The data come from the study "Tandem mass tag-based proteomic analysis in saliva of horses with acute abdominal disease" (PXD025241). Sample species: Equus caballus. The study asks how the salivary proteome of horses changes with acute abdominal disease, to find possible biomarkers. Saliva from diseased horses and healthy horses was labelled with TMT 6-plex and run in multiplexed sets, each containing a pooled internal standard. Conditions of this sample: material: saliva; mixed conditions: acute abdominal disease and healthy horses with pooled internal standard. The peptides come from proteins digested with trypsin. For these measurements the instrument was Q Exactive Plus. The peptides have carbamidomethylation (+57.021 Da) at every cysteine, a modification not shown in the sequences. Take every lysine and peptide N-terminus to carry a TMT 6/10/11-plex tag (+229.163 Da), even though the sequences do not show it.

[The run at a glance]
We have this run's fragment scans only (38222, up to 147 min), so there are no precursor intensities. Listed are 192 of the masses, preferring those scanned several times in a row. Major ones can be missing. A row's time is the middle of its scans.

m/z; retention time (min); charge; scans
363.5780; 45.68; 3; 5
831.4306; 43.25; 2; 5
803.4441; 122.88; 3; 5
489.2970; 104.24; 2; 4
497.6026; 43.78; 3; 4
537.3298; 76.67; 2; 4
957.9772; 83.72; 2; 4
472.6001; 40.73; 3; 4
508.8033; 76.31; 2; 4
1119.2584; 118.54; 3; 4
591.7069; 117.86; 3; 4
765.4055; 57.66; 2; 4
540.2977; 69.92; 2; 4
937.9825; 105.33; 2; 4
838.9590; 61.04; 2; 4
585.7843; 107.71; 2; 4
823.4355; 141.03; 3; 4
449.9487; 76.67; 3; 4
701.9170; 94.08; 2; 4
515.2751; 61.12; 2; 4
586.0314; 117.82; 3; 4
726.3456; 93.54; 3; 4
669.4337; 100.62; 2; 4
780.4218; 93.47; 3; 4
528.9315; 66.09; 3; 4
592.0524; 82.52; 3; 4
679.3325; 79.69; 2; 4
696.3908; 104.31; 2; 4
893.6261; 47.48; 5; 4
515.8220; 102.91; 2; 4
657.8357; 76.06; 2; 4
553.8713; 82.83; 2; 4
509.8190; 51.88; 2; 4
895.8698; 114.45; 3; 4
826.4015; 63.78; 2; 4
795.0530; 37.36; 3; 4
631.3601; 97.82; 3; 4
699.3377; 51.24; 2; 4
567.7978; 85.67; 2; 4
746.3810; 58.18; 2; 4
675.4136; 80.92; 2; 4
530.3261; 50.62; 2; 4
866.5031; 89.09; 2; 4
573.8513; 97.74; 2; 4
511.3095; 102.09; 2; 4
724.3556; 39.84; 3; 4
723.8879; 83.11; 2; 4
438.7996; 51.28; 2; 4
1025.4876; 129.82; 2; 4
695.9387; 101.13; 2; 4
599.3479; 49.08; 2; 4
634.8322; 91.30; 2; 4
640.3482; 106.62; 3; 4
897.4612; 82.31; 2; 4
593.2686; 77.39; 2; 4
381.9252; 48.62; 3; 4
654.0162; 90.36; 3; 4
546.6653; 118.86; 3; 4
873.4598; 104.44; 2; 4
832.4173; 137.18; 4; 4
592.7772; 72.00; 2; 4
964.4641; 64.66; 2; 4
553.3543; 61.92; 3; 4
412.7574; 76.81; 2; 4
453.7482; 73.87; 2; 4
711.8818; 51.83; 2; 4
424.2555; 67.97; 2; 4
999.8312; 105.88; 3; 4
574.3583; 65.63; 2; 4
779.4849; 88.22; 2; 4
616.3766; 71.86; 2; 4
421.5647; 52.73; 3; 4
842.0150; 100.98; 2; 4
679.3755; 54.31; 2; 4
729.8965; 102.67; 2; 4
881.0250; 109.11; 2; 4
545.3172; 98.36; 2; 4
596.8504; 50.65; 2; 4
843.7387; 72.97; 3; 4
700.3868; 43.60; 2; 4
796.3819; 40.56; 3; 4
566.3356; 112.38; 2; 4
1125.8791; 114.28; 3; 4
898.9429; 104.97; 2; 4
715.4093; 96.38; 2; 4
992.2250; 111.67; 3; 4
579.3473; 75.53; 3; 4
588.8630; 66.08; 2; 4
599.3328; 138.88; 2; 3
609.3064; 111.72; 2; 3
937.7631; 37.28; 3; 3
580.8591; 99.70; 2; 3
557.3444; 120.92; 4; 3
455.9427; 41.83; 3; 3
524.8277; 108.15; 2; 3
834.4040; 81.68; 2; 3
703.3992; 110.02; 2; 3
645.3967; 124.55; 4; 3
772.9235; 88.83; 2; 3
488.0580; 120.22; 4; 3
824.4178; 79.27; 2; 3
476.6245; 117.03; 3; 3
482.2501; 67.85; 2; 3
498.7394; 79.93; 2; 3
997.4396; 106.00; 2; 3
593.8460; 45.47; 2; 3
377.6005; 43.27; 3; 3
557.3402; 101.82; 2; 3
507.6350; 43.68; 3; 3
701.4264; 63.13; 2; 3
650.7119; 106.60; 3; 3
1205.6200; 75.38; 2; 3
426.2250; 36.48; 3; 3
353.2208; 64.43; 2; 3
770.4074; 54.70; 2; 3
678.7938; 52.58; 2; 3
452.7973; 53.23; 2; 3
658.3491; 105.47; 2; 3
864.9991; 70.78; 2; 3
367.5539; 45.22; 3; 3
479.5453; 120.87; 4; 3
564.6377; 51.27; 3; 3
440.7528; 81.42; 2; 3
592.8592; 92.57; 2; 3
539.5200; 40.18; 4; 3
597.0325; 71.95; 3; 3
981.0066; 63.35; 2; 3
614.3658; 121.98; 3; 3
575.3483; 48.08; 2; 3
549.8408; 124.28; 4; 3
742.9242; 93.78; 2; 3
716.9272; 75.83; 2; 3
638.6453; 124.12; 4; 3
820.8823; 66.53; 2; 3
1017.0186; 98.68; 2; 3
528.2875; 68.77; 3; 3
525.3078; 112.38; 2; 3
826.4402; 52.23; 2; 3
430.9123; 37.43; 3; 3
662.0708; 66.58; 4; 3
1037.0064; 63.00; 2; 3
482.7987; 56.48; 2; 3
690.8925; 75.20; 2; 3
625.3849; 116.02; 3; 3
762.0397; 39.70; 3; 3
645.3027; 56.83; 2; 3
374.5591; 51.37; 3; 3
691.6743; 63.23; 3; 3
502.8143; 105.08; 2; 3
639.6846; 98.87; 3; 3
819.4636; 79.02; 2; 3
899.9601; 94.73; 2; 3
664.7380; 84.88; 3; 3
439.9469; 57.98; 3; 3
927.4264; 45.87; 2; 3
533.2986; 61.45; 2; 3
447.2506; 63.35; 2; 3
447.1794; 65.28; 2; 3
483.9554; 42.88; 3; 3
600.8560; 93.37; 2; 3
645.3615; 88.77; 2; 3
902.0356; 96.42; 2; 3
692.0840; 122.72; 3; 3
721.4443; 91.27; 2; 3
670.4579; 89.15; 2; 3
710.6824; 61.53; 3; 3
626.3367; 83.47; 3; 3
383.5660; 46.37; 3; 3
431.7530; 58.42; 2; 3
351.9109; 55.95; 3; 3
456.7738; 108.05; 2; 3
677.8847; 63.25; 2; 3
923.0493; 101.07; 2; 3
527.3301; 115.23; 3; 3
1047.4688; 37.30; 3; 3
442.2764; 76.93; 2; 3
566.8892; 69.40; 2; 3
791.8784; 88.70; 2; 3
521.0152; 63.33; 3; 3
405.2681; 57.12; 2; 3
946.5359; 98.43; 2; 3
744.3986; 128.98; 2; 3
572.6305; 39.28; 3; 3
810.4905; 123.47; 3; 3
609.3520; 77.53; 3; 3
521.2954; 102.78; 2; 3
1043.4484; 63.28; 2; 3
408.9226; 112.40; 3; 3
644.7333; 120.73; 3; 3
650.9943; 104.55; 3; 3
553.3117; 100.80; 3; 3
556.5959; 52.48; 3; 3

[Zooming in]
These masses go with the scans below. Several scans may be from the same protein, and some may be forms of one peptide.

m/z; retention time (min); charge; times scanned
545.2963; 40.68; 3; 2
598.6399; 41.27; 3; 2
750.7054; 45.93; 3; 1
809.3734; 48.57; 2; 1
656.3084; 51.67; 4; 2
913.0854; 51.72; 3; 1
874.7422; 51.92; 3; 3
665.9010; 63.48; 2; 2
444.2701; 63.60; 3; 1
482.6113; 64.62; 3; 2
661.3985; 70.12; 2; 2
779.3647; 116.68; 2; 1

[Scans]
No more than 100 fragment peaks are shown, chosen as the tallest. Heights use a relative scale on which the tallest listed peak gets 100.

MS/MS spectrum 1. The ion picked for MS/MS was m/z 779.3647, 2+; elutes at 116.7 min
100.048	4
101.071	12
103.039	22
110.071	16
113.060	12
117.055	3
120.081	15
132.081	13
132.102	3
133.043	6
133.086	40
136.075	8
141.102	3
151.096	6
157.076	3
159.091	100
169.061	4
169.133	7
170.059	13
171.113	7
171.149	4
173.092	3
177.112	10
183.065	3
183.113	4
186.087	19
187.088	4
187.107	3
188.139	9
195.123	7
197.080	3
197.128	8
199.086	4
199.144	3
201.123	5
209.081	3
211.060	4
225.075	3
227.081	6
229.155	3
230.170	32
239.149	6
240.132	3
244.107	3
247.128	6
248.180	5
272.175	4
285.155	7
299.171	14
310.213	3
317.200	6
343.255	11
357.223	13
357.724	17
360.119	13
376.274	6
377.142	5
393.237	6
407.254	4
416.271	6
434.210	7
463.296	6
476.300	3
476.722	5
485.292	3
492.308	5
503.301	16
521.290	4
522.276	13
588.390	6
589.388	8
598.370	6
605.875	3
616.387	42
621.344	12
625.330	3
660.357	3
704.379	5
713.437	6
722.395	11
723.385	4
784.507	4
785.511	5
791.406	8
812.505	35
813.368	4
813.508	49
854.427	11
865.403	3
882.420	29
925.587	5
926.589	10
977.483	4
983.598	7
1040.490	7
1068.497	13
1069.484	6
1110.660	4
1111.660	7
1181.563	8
Candidates:
1. YEVTCWLWGD - 70%
2. something unlisted - 30%
Protein: Fc gamma binding protein (FCGBP, A0A3Q2I7S8), if the peptide is right
What each peak is: imm(C(cam)) 133.043; imm(Y) 136.075; imm(W) 159.091; tag ion 230.170; y3 377.142; b1 393.237; b2 522.276; b3 621.344; b4-H2O 704.379; b4 722.395; a5 854.427; b5 882.420; b6 1068.497; b7 1181.563

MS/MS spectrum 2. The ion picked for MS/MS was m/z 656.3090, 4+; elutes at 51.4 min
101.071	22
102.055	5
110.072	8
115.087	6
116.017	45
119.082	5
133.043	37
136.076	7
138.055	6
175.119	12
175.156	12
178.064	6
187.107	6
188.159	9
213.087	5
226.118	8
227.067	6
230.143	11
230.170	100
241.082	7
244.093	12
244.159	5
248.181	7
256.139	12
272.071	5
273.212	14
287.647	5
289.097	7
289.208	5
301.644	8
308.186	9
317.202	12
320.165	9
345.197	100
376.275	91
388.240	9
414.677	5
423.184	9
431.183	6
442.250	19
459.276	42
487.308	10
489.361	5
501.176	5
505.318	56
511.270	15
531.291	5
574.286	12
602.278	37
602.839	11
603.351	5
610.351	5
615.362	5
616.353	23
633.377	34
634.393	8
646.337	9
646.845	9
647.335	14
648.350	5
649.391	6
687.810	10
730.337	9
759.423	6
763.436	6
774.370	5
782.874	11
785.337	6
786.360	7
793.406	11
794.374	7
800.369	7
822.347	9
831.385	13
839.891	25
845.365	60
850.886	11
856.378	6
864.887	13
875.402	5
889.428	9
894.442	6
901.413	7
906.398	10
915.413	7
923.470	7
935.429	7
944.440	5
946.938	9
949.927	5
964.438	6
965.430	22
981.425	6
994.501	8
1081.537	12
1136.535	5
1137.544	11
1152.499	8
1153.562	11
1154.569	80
Candidates:
1. DPCQDVNCRPQETCQEK - 99%
Protein: Fc gamma binding protein (FCGBP, A0A3Q2I7S8)
What each peak is: imm(Q) 101.071; imm(E) 102.055; imm(C(cam)) 133.043; int. PQ 226.118; tag ion 230.170; int. QD 244.093; y2-H2O²⁺ 244.159; int. CQ 289.097; y3-H2O²⁺ 308.186; a1 317.202; b1 345.197; y1 376.275; int. NCR 431.183; b2 442.250; y2-H2O 487.308; int. PCQD 501.176; y2 505.318; a3 574.286; b3 602.278; y3-H2O 615.362; y3-NH3 616.353; y3 633.377; b9²⁺ 687.810; b4 730.337; y10-NH3²⁺ 774.370; y10²⁺ 782.874; y4 793.406; b11²⁺ 800.369; y11-NH3²⁺ 831.385; y11²⁺ 839.891; b5 845.365; b12-NH3²⁺ 856.378; b12²⁺ 864.887; y12²⁺ 889.428; y5 894.442; b13-H2O²⁺ 906.398; b13²⁺ 915.413; b6 944.440; y13²⁺ 946.938

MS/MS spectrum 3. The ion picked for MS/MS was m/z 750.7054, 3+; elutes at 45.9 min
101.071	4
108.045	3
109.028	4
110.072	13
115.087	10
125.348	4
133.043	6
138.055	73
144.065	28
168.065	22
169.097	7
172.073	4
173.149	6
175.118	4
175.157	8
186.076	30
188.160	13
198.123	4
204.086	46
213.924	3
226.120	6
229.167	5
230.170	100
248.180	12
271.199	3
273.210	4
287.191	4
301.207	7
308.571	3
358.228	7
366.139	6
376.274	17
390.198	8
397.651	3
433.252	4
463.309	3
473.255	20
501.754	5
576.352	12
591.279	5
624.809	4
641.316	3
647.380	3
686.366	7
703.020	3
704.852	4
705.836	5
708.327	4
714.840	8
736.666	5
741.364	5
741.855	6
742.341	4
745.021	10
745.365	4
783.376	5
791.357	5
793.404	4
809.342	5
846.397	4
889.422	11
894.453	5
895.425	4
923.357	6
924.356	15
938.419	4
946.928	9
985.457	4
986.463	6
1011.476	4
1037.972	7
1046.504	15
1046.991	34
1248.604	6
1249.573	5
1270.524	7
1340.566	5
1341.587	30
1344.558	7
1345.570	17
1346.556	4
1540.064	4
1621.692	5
Relative to scan 2, the neutral mass is about 372.11 Da lighter. Shared peaks include that scan's y1, y4, y5 and y12²⁺. Shifted by that mass, divided by the ion's charge: that scan's b4 to 358.228 (b1 here), b5 to 473.255 (b2 here), b9²⁺ to 501.754 (b6²⁺ here).
Candidates:
1. QDVNCRPQETCQEK - 90%
Protein: Fc gamma binding protein (FCGBP, A0A3Q2I7S8)
What each peak is: imm(Q) 101.071; imm(C(cam)) 133.043; tag ion 230.170; b1 358.228; y1 376.274; b2 473.255; b6²⁺ 501.754; y8²⁺ 624.809; b4 686.366; precursor-NH3³⁺ 745.021; y4 793.404; b5 846.397; y12²⁺ 889.422; y5 894.453; y13-NH3²⁺ 938.419; y8 1248.604

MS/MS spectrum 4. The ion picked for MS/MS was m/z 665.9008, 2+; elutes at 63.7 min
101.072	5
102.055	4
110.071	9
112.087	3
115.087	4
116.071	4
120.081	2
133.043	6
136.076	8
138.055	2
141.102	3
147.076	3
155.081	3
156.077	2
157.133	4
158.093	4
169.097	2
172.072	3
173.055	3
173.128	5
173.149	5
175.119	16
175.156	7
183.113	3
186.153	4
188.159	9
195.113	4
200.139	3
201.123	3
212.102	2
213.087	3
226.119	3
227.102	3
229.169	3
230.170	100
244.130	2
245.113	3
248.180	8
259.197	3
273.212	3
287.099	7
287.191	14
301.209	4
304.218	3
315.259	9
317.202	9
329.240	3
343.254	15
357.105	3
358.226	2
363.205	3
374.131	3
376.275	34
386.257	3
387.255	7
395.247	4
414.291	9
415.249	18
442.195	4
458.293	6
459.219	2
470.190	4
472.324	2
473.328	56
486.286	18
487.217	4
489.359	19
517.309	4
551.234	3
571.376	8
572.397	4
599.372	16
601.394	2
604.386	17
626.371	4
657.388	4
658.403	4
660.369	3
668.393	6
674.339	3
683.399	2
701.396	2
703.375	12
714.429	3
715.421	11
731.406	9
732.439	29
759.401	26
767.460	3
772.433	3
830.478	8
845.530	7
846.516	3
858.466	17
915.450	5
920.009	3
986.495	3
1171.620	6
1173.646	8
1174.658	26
Candidates:
1. GQAICVPK - 99%
Protein: Fc gamma binding protein (FCGBP, A0A3Q2I7S8)
What each peak is: imm(Q) 101.072; imm(C(cam)) 133.043; tag ion 230.170; a1 259.197; b1 287.191; y1 376.275; a2 387.255; b2 415.249; a3 458.293; y2 473.328; b3 486.286; a4 571.376; y3 572.397; b4 599.372; precursor-NH3²⁺ 657.388; a5 731.406; b5 759.401; a6 830.478; b6 858.466

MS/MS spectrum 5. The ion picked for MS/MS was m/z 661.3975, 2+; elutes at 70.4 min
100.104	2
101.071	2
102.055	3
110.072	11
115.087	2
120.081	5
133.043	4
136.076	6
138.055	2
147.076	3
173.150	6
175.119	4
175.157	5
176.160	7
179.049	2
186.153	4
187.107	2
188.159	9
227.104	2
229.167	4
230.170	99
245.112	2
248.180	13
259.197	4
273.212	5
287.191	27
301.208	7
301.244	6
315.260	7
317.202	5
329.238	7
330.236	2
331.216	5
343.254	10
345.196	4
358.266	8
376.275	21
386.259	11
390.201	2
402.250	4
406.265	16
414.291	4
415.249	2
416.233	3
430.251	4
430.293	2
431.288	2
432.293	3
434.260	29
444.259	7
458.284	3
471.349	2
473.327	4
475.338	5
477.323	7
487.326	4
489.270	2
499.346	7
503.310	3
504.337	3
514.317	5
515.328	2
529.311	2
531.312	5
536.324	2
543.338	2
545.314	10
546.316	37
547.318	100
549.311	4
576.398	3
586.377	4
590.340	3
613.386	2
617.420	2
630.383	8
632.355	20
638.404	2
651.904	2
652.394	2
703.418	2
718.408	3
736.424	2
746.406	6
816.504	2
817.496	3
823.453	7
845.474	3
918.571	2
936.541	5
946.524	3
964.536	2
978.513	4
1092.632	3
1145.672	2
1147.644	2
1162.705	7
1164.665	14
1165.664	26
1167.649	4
Candidates:
1. GVLSCVTK - 99%
Protein: Fc gamma binding protein (FCGBP, A0A3Q2I7S8)
What each peak is: imm(C(cam)) 133.043; tag ion 230.170; a1 259.197; b1 287.191; a2 358.266; y1 376.275; b2 386.259; a3 471.349; y2 477.323; b3 499.346; y3 576.398; b4 586.377; precursor-H2O²⁺ 652.394; y4-H2O 718.408; y4 736.424; b5 746.406; y5 823.453; b6 845.474; y6 936.541; b7 946.524

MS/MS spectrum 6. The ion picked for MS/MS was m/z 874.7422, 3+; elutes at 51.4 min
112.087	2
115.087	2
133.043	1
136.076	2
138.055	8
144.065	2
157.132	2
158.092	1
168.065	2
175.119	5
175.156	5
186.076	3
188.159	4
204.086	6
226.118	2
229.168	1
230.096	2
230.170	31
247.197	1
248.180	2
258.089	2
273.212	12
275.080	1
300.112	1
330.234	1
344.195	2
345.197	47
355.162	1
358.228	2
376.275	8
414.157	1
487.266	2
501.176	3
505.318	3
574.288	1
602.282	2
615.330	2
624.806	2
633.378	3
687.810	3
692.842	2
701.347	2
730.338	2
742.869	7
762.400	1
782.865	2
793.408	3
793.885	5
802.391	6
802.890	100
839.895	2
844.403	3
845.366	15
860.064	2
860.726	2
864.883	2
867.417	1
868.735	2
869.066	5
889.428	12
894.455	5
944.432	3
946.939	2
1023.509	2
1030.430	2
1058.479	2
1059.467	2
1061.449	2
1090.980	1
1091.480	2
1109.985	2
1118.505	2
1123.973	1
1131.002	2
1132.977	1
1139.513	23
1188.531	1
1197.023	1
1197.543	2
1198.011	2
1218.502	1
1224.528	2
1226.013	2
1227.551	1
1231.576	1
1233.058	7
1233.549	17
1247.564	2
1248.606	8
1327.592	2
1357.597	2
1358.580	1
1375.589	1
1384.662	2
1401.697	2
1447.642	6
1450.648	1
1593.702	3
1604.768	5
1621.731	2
Same neutral mass as scan 2, at another charge and at about the same time. Recurring here: scan 2's y2, y3, y4, y5, y10²⁺, y11²⁺, y12²⁺ and y13²⁺.
Candidates:
1. DPCQDVNCRPQETCQEK - 99%
Protein: Fc gamma binding protein (FCGBP, A0A3Q2I7S8)
What each peak is: imm(R-NH3) 112.087; imm(C(cam)) 133.043; tag ion 230.170; b1 345.197; int. PQE 355.162; y1 376.275; int. PCQD 501.176; y2 505.318; a3 574.288; b3 602.282; y8²⁺ 624.806; y3 633.378; b9²⁺ 687.810; b4 730.338; y10²⁺ 782.865; y4 793.408; y11²⁺ 839.895; b5 845.366; b12²⁺ 864.883; precursor-H2O³⁺ 868.735; precursor-NH3³⁺ 869.066; y12²⁺ 889.428; y5 894.455; b6 944.432; y13²⁺ 946.939; b7 1058.479; y15²⁺ 1090.980; y15²⁺ iso1 1091.480; b16²⁺ 1123.973; y16-NH3²⁺ 1131.002; y16²⁺ 1139.513; b8 1218.502; y8-NH3 1231.576; y8 1248.606

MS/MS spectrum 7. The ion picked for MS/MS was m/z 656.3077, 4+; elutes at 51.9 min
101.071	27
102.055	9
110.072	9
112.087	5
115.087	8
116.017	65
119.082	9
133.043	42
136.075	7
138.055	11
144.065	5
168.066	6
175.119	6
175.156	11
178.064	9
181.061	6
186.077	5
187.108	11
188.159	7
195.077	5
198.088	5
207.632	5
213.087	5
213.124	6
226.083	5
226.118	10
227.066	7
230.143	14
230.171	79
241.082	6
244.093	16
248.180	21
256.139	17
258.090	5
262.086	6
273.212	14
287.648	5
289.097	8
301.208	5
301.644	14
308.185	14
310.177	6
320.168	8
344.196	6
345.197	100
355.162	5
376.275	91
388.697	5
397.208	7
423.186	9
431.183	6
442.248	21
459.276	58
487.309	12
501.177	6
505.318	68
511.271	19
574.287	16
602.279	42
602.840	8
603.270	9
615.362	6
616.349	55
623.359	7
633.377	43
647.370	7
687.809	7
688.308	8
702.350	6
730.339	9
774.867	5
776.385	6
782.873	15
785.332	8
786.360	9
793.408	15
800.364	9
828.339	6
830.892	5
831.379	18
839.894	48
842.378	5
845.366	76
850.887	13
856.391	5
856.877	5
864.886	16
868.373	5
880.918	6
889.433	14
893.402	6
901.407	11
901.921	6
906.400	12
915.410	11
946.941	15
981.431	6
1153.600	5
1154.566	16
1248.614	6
Same neutral mass as scan 6, at another charge. The peaks in common include that scan's y2, y3, y4, y8, y10²⁺, y11²⁺, y12²⁺ and y13²⁺.
Candidates:
1. DPCQDVNCRPQETCQEK - 99%
Protein: Fc gamma binding protein (FCGBP, A0A3Q2I7S8)
What each peak is: imm(Q) 101.071; imm(E) 102.055; imm(R-NH3) 112.087; imm(C(cam)) 133.043; int. PQ 226.118; tag ion 230.171; int. QD 244.093; int. PC 258.090; int. TC 262.086; int. CQ 289.097; y3-H2O²⁺ 308.185; b1 345.197; int. PQE 355.162; y1 376.275; y4-NH3²⁺ 388.697; y4²⁺ 397.208; int. NCR 431.183; b2 442.248; y2-H2O 487.309; int. PCQD 501.177; y2 505.318; a3 574.287; b3 602.279; y3-H2O 615.362; y3-NH3 616.349; y3 633.377; b9²⁺ 687.809; b9²⁺ iso1 688.308; b4 730.339; y4-NH3 776.385; y10²⁺ 782.873; y4 793.408; b11²⁺ 800.364; b5-NH3 828.339; y11-H2O²⁺ 830.892; y11-NH3²⁺ 831.379; y11²⁺ 839.894; b5 845.366; b12²⁺ 864.886; y12-NH3²⁺ 880.918; y12²⁺ 889.433; b13-H2O²⁺ 906.400; b13²⁺ 915.410; y13²⁺ 946.941; y8 1248.614

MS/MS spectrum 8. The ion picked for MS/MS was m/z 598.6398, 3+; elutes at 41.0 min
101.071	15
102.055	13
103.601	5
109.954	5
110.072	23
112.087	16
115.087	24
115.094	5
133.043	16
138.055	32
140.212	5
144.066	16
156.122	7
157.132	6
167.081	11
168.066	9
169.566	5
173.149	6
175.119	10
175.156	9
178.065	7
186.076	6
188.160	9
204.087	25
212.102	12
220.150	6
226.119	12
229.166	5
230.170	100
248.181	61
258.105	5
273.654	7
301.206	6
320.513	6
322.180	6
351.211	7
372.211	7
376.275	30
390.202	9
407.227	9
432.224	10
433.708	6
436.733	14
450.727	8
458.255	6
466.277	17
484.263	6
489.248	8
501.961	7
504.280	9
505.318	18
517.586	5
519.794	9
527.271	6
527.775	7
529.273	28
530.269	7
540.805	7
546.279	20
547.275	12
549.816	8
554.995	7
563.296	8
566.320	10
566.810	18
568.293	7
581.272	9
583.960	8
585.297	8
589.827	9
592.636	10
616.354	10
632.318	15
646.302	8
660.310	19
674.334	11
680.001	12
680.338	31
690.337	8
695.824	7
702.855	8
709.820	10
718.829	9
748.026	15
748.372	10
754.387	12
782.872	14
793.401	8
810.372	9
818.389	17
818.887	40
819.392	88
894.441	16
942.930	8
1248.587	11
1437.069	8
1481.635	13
Against scan 3, the neutral mass is about 456.20 Da lighter. Recurring here: scan 3's y1, y4, y5 and y8. Shifted by that mass, divided by the ion's charge: that scan's b5 to 390.202 (b1 here), b6²⁺ to 273.654 (b2²⁺ here).
Candidates:
1. CRPQETCQEK - 99%
Protein: Fc gamma binding protein (FCGBP, A0A3Q2I7S8)
What each peak is: imm(Q) 101.071; imm(E) 102.055; imm(R-NH3) 112.087; imm(C(cam)) 133.043; tag ion 230.170; b2²⁺ 273.654; b3²⁺ 322.180; y1 376.275; b1 390.202; b5²⁺ 450.727; y2 505.318; b2-NH3 529.273; b7²⁺ 581.272; precursor-H2O³⁺ 592.636; y3-NH3 616.354; y9²⁺ 702.855; b9²⁺ 709.820; b4-NH3 754.387; y4 793.401; y5 894.441; y8 1248.587

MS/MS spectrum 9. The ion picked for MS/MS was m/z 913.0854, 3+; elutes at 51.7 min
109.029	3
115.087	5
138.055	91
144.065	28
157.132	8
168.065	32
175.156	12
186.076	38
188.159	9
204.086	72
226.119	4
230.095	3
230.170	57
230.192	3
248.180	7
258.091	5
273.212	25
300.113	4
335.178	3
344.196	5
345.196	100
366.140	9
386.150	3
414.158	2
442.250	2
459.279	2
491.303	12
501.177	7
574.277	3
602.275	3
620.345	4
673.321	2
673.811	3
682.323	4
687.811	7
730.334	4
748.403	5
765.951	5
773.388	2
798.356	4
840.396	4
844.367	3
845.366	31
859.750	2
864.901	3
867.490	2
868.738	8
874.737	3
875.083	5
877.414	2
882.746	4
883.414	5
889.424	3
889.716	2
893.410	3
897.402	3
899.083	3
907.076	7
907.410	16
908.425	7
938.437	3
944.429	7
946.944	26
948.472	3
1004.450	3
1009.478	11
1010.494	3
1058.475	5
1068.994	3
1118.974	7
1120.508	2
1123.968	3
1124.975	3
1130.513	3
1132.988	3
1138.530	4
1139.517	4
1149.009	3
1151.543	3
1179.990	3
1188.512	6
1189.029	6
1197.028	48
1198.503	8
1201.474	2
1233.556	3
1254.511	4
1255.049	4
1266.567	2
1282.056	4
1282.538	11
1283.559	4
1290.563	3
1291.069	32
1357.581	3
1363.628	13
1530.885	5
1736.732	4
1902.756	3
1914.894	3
Against scan 2, the neutral mass is about 115.03 Da heavier. Shared peaks include that scan's b1, b2, b3, b4, b5, b6, b9²⁺ and b12²⁺. Shifted by that mass: that scan's y1 to 491.303 (y2 here), y2 to 620.345 (y3 here), y3 to 748.403 (y4 here), y4 to 908.425 (y5 here), y5 to 1009.478 (y6 here).
Candidates:
1. DPCQDVNCRPQETCQEKD - 99%
Protein: Fc gamma binding protein (FCGBP, A0A3Q2I7S8)
What each peak is: tag ion 230.170; b1 345.196; int. PCQ 386.150; b2 442.250; y2 491.303; int. PCQD 501.177; a3 574.277; b3 602.275; y3 620.345; y9-H2O²⁺ 673.321; y9-NH3²⁺ 673.811; y9²⁺ 682.323; b9²⁺ 687.811; b4 730.334; y4 748.403; y17³⁺ 798.356; y11²⁺ 840.396; b5 845.366; b12²⁺ 864.901; y12²⁺ 897.402; precursor-H2O³⁺ 907.076; precursor-NH3³⁺ 907.410; y5 908.425; y13-NH3²⁺ 938.437; b6 944.429; y13²⁺ 946.944; y14²⁺ 1004.450; y6 1009.478; b7 1058.475; y7-H2O 1120.508; b16²⁺ 1123.968; y7 1138.530; y16-H2O²⁺ 1139.517; y17-NH3²⁺ 1188.512; y17²⁺ 1197.028; b8-NH3 1201.474; y8 1266.567; b9-NH3 1357.581; y9 1363.628

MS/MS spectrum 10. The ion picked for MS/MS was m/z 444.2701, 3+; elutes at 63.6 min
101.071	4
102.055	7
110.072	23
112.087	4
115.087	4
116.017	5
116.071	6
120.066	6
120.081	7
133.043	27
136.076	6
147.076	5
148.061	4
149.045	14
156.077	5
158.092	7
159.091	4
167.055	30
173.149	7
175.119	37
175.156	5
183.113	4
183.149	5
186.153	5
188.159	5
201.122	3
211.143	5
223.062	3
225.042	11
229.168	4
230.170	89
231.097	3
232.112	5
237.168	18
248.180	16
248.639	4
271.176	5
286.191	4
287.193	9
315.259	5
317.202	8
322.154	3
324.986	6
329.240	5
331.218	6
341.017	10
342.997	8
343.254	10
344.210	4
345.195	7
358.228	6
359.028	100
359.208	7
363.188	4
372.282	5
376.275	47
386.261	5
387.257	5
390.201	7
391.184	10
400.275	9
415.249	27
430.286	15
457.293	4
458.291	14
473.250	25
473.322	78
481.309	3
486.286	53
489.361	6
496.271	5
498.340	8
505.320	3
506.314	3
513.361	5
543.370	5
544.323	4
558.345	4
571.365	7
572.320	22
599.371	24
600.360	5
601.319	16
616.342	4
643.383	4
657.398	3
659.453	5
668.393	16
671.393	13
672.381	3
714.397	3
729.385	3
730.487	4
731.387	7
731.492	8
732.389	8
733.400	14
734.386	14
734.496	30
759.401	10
The same neutral mass as scan 4, at another charge and at about the same time. The peaks in common include scan 4's b1, b2, b3, b4, b5 and y1.
Candidates:
1. GQAICVPK - 99%
Protein: Fc gamma binding protein (FCGBP, A0A3Q2I7S8)
What each peak is: imm(Q) 101.071; imm(C(cam)) 133.043; tag ion 230.170; y2²⁺ 237.168; b1 287.193; y1 376.275; a2 387.257; b2 415.249; a3 458.291; b3 486.286; b4 599.371; b5 759.401

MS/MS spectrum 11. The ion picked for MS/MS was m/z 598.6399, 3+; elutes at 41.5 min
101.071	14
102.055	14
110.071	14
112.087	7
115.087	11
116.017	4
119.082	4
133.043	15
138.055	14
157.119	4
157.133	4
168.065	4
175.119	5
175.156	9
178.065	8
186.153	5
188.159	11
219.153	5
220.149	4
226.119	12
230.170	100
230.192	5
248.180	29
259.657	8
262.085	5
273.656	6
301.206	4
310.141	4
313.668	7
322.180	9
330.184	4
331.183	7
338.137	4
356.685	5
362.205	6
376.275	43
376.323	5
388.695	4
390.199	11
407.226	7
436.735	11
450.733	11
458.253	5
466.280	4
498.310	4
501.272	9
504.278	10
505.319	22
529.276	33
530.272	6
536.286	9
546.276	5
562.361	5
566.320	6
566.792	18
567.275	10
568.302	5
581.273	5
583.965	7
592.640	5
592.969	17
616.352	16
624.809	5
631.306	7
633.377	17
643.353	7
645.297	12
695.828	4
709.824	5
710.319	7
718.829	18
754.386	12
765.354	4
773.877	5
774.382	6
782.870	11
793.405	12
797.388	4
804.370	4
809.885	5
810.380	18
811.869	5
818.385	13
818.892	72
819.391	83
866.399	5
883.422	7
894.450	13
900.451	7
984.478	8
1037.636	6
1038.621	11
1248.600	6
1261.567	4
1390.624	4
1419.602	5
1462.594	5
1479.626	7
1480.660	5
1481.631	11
Same precursor as scan 8. Recurring here: that scan's b5²⁺, b7²⁺, b9²⁺, y1, y2, y4, y5 and y8.
Candidates:
1. CRPQETCQEK - 99%
Protein: Fc gamma binding protein (FCGBP, A0A3Q2I7S8)
What each peak is: imm(Q) 101.071; imm(E) 102.055; imm(R-NH3) 112.087; imm(C(cam)) 133.043; tag ion 230.170; b2²⁺ 273.656; b3-NH3²⁺ 313.668; b3²⁺ 322.180; a1 362.205; y1 376.275; y4-NH3²⁺ 388.695; b1 390.199; b5²⁺ 450.733; y2 505.319; b2-NH3 529.276; y7-H2O²⁺ 567.275; b7²⁺ 581.273; precursor-H2O³⁺ 592.640; precursor-NH3³⁺ 592.969; y3-NH3 616.352; y8²⁺ 624.809; y3 633.377; b3 643.353; b8²⁺ 645.297; b9²⁺ 709.824; b9²⁺ iso1 710.319; b4-NH3 754.386; y4 793.405; b5-NH3 883.422; y5 894.450; b5 900.451; b6-NH3 984.478; y8 1248.600

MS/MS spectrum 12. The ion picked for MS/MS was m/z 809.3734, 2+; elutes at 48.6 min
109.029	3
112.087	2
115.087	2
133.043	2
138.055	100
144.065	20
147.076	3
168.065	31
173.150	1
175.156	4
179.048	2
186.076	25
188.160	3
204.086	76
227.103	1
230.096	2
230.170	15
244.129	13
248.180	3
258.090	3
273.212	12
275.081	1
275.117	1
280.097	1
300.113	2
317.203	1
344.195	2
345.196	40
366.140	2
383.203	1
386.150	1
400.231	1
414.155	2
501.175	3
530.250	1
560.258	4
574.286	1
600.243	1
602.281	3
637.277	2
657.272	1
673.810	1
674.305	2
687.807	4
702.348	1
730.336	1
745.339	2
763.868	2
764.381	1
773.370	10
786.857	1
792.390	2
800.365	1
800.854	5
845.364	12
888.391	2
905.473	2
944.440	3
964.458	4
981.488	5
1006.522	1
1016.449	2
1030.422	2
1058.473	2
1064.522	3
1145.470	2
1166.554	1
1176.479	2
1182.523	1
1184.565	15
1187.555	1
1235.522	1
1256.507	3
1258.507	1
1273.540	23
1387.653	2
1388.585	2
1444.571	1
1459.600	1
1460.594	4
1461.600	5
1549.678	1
Against scan 7, this peptide measures about 1004.47 Da lighter. The peaks in common include that scan's b1, b3, b4, b5 and b9²⁺.
Candidates:
1. DPCQDVNCRPQ - 99%
Protein: Fc gamma binding protein (FCGBP, A0A3Q2I7S8)
What each peak is: imm(R-NH3) 112.087; imm(C(cam)) 133.043; y1 147.076; y2-NH3 227.103; tag ion 230.170; y2 244.129; a1 317.203; b1 345.196; y3-NH3 383.203; int. PCQ 386.150; y3 400.231; int. PCQD 501.175; int. VNCR 530.250; y4 560.258; a3 574.286; int. PCQDV 600.243; b3 602.281; y10²⁺ 637.277; y5-NH3 657.272; y5 674.305; b9²⁺ 687.807; a4 702.348; b4 730.336; y6 773.370; precursor-H2O²⁺ 800.365; precursor-NH3²⁺ 800.854; b5 845.364; y7 888.391; b6 944.440; y8 1016.449; b7 1058.473; y9 1176.479; y10-NH3 1256.507; y10 1273.540

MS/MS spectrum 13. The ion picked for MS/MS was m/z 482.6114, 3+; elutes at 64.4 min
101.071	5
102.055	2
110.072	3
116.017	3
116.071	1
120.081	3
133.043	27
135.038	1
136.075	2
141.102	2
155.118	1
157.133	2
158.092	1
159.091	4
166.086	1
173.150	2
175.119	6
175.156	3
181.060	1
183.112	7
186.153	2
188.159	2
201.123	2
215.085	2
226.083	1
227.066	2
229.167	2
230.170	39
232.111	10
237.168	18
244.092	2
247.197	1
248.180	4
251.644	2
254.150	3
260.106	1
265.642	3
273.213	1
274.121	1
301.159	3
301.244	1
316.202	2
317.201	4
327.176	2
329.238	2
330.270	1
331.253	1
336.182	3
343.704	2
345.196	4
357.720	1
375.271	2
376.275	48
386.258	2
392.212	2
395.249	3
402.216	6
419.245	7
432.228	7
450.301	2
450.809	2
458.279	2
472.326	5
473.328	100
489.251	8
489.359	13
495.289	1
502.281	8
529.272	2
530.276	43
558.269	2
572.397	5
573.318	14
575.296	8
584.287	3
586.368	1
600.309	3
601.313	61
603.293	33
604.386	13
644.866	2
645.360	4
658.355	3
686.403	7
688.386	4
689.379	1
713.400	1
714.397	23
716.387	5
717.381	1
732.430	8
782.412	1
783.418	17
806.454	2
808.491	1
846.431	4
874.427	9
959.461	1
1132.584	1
Against scan 10, the neutral mass is about 115.02 Da heavier. The peaks in common include scan 10's y1 and y2²⁺. Shifted by that mass: scan 10's b1 to 402.216 (b2 here), b2 to 530.276 (b3 here), b3 to 601.313 (b4 here), b4 to 714.397 (b5 here), b5 to 874.427 (b6 here).
Candidates:
1. DGQAICVPK - 99%
Protein: Fc gamma binding protein (FCGBP, A0A3Q2I7S8)
What each peak is: imm(Q) 101.071; imm(C(cam)) 133.043; tag ion 230.170; int. CV-CO 232.111; y2²⁺ 237.168; int. CV 260.106; int. IC 274.121; a1 317.201; b1 345.196; y1 376.275; b2 402.216; y2 473.328; a3 502.281; b3 530.276; y3 572.397; a4 573.318; b4-NH3 584.287; b4 601.313; a5 686.403; b5 714.397; y4 732.430; a6 846.431; b6 874.427

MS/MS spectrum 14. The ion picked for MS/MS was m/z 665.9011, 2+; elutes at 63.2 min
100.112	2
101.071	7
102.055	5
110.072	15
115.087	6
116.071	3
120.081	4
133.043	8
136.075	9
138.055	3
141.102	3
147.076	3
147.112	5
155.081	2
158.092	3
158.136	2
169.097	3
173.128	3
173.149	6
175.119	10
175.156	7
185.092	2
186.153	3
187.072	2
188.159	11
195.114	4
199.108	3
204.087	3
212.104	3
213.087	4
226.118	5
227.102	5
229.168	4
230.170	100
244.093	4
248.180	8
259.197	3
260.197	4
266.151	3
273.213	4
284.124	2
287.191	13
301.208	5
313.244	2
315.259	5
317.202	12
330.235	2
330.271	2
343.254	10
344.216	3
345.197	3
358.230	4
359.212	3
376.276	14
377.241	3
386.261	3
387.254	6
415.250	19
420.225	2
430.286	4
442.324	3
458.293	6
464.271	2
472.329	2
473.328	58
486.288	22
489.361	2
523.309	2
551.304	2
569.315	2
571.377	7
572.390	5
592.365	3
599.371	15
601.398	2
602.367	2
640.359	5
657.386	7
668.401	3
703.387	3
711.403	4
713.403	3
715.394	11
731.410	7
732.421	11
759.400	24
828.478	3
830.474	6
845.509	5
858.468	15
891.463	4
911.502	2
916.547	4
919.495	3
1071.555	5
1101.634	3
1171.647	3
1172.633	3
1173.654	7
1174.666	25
Same precursor as scan 4. Shared peaks include that scan's b2, b3, b4, b5, b6, y1, y2 and y3.
Candidates:
1. GQAICVPK - 99%
Protein: Fc gamma binding protein (FCGBP, A0A3Q2I7S8)
What each peak is: imm(Q) 101.071; imm(C(cam)) 133.043; tag ion 230.170; a1 259.197; b1 287.191; y1 376.276; a2 387.254; b2 415.250; a3 458.293; y2 473.328; b3 486.288; a4 571.377; y3 572.390; b4 599.371; precursor-NH3²⁺ 657.386; y4-NH3 715.394; a5 731.410; y4 732.421; b5 759.400; y5-NH3 828.478; a6 830.474; y5 845.509; b6 858.468; y6 916.547

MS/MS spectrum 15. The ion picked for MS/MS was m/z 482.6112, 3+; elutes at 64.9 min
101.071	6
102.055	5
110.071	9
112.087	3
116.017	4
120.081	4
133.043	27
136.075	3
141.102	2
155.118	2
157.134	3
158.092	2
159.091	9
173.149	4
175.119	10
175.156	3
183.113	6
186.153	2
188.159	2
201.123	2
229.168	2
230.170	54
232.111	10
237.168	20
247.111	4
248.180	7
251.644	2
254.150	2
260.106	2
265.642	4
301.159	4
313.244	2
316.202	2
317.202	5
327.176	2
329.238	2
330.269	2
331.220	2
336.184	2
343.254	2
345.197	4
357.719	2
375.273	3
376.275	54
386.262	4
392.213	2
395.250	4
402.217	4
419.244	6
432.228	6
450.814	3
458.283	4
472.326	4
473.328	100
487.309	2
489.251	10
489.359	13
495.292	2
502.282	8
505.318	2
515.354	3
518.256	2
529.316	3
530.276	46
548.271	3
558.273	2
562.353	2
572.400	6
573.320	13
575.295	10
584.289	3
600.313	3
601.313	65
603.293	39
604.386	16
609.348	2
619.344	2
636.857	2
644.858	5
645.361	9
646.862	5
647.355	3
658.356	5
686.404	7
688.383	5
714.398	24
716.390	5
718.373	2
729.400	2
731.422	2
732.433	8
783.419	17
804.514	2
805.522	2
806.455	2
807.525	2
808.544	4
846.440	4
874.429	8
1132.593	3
Same precursor as scan 13. The peaks in common include that scan's b4, b5, b6, y1, y2, y2²⁺, y3 and y4.
Candidates:
1. DGQAICVPK - 99%
Protein: Fc gamma binding protein (FCGBP, A0A3Q2I7S8)
What each peak is: imm(Q) 101.071; imm(C(cam)) 133.043; tag ion 230.170; int. CV-CO 232.111; y2²⁺ 237.168; int. CV 260.106; a1 317.202; b1 345.197; y1 376.275; b2 402.217; y2 473.328; a3 502.282; b3 530.276; y3 572.400; a4 573.320; b4-NH3 584.289; b4 601.313; a5 686.404; b5 714.398; y4 732.433; b6 874.429

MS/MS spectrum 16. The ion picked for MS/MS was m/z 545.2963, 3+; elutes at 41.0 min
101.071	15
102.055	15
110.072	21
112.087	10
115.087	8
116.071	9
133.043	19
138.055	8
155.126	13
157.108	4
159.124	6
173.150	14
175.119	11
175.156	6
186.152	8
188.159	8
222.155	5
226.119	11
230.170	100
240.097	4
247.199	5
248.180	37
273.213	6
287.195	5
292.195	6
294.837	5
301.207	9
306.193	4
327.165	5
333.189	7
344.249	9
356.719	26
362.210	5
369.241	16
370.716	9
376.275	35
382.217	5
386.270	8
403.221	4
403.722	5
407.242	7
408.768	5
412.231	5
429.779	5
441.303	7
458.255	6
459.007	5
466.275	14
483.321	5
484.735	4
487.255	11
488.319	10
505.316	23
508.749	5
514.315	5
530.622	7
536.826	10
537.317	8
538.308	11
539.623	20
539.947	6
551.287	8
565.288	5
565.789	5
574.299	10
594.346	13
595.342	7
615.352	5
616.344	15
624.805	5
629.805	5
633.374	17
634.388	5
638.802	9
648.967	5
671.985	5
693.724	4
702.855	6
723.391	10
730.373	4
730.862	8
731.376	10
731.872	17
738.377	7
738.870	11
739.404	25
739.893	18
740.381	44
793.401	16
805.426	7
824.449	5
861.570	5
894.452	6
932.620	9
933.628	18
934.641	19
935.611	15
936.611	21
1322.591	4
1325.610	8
Relative to scan 8, the neutral mass is about 160.03 Da lighter. Recurring here: scan 8's y1, y2, y4 and y5. Shifted by that mass, divided by the ion's charge: scan 8's b5²⁺ to 370.716 (b4²⁺ here), b9²⁺ to 629.805 (b8²⁺ here).
Candidates:
1. RPQETCQEK - 99%
Protein: Fc gamma binding protein (FCGBP, A0A3Q2I7S8)
What each peak is: imm(Q) 101.071; imm(E) 102.055; imm(R-NH3) 112.087; imm(C(cam)) 133.043; tag ion 230.170; b3²⁺ 306.193; b4²⁺ 370.716; y1 376.275; b1 386.270; b5-H2O²⁺ 412.231; b2 483.321; y2 505.316; precursor-NH3³⁺ 539.623; b7²⁺ 565.288; b7²⁺ iso1 565.789; b3-NH3 594.346; y3-NH3 616.344; y8²⁺ 624.805; b8²⁺ 629.805; y3 633.374; b4-NH3 723.391; y4 793.401; b5-NH3 824.449; y5 894.452

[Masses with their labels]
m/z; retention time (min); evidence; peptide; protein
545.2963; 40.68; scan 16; RPQETCQEK; FCGBP
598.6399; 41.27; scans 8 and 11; CRPQETCQEK; FCGBP
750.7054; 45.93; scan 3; QDVNCRPQETCQEK; FCGBP
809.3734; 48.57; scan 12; DPCQDVNCRPQ; FCGBP
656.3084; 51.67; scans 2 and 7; DPCQDVNCRPQETCQEK; FCGBP
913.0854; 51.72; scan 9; DPCQDVNCRPQETCQEKD; FCGBP
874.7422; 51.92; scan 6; DPCQDVNCRPQETCQEK; FCGBP
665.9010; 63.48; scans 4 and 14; GQAICVPK; FCGBP
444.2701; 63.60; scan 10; GQAICVPK; FCGBP
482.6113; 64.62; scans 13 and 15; DGQAICVPK; FCGBP
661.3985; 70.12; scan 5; GVLSCVTK; FCGBP
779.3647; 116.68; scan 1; YEVTCWLWGD (uncertain); FCGBP, if the peptide is right

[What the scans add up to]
- Scans 2, 3, 4, 5, 6, 7, 8, 9, 10, 11, 12, 13, 14, 15 and 16: 9 peptides of Fc gamma binding protein (FCGBP, A0A3Q2I7S8). These scans cover residues 1334-1367 of its 2702 residues. Scan 1 may belong here too.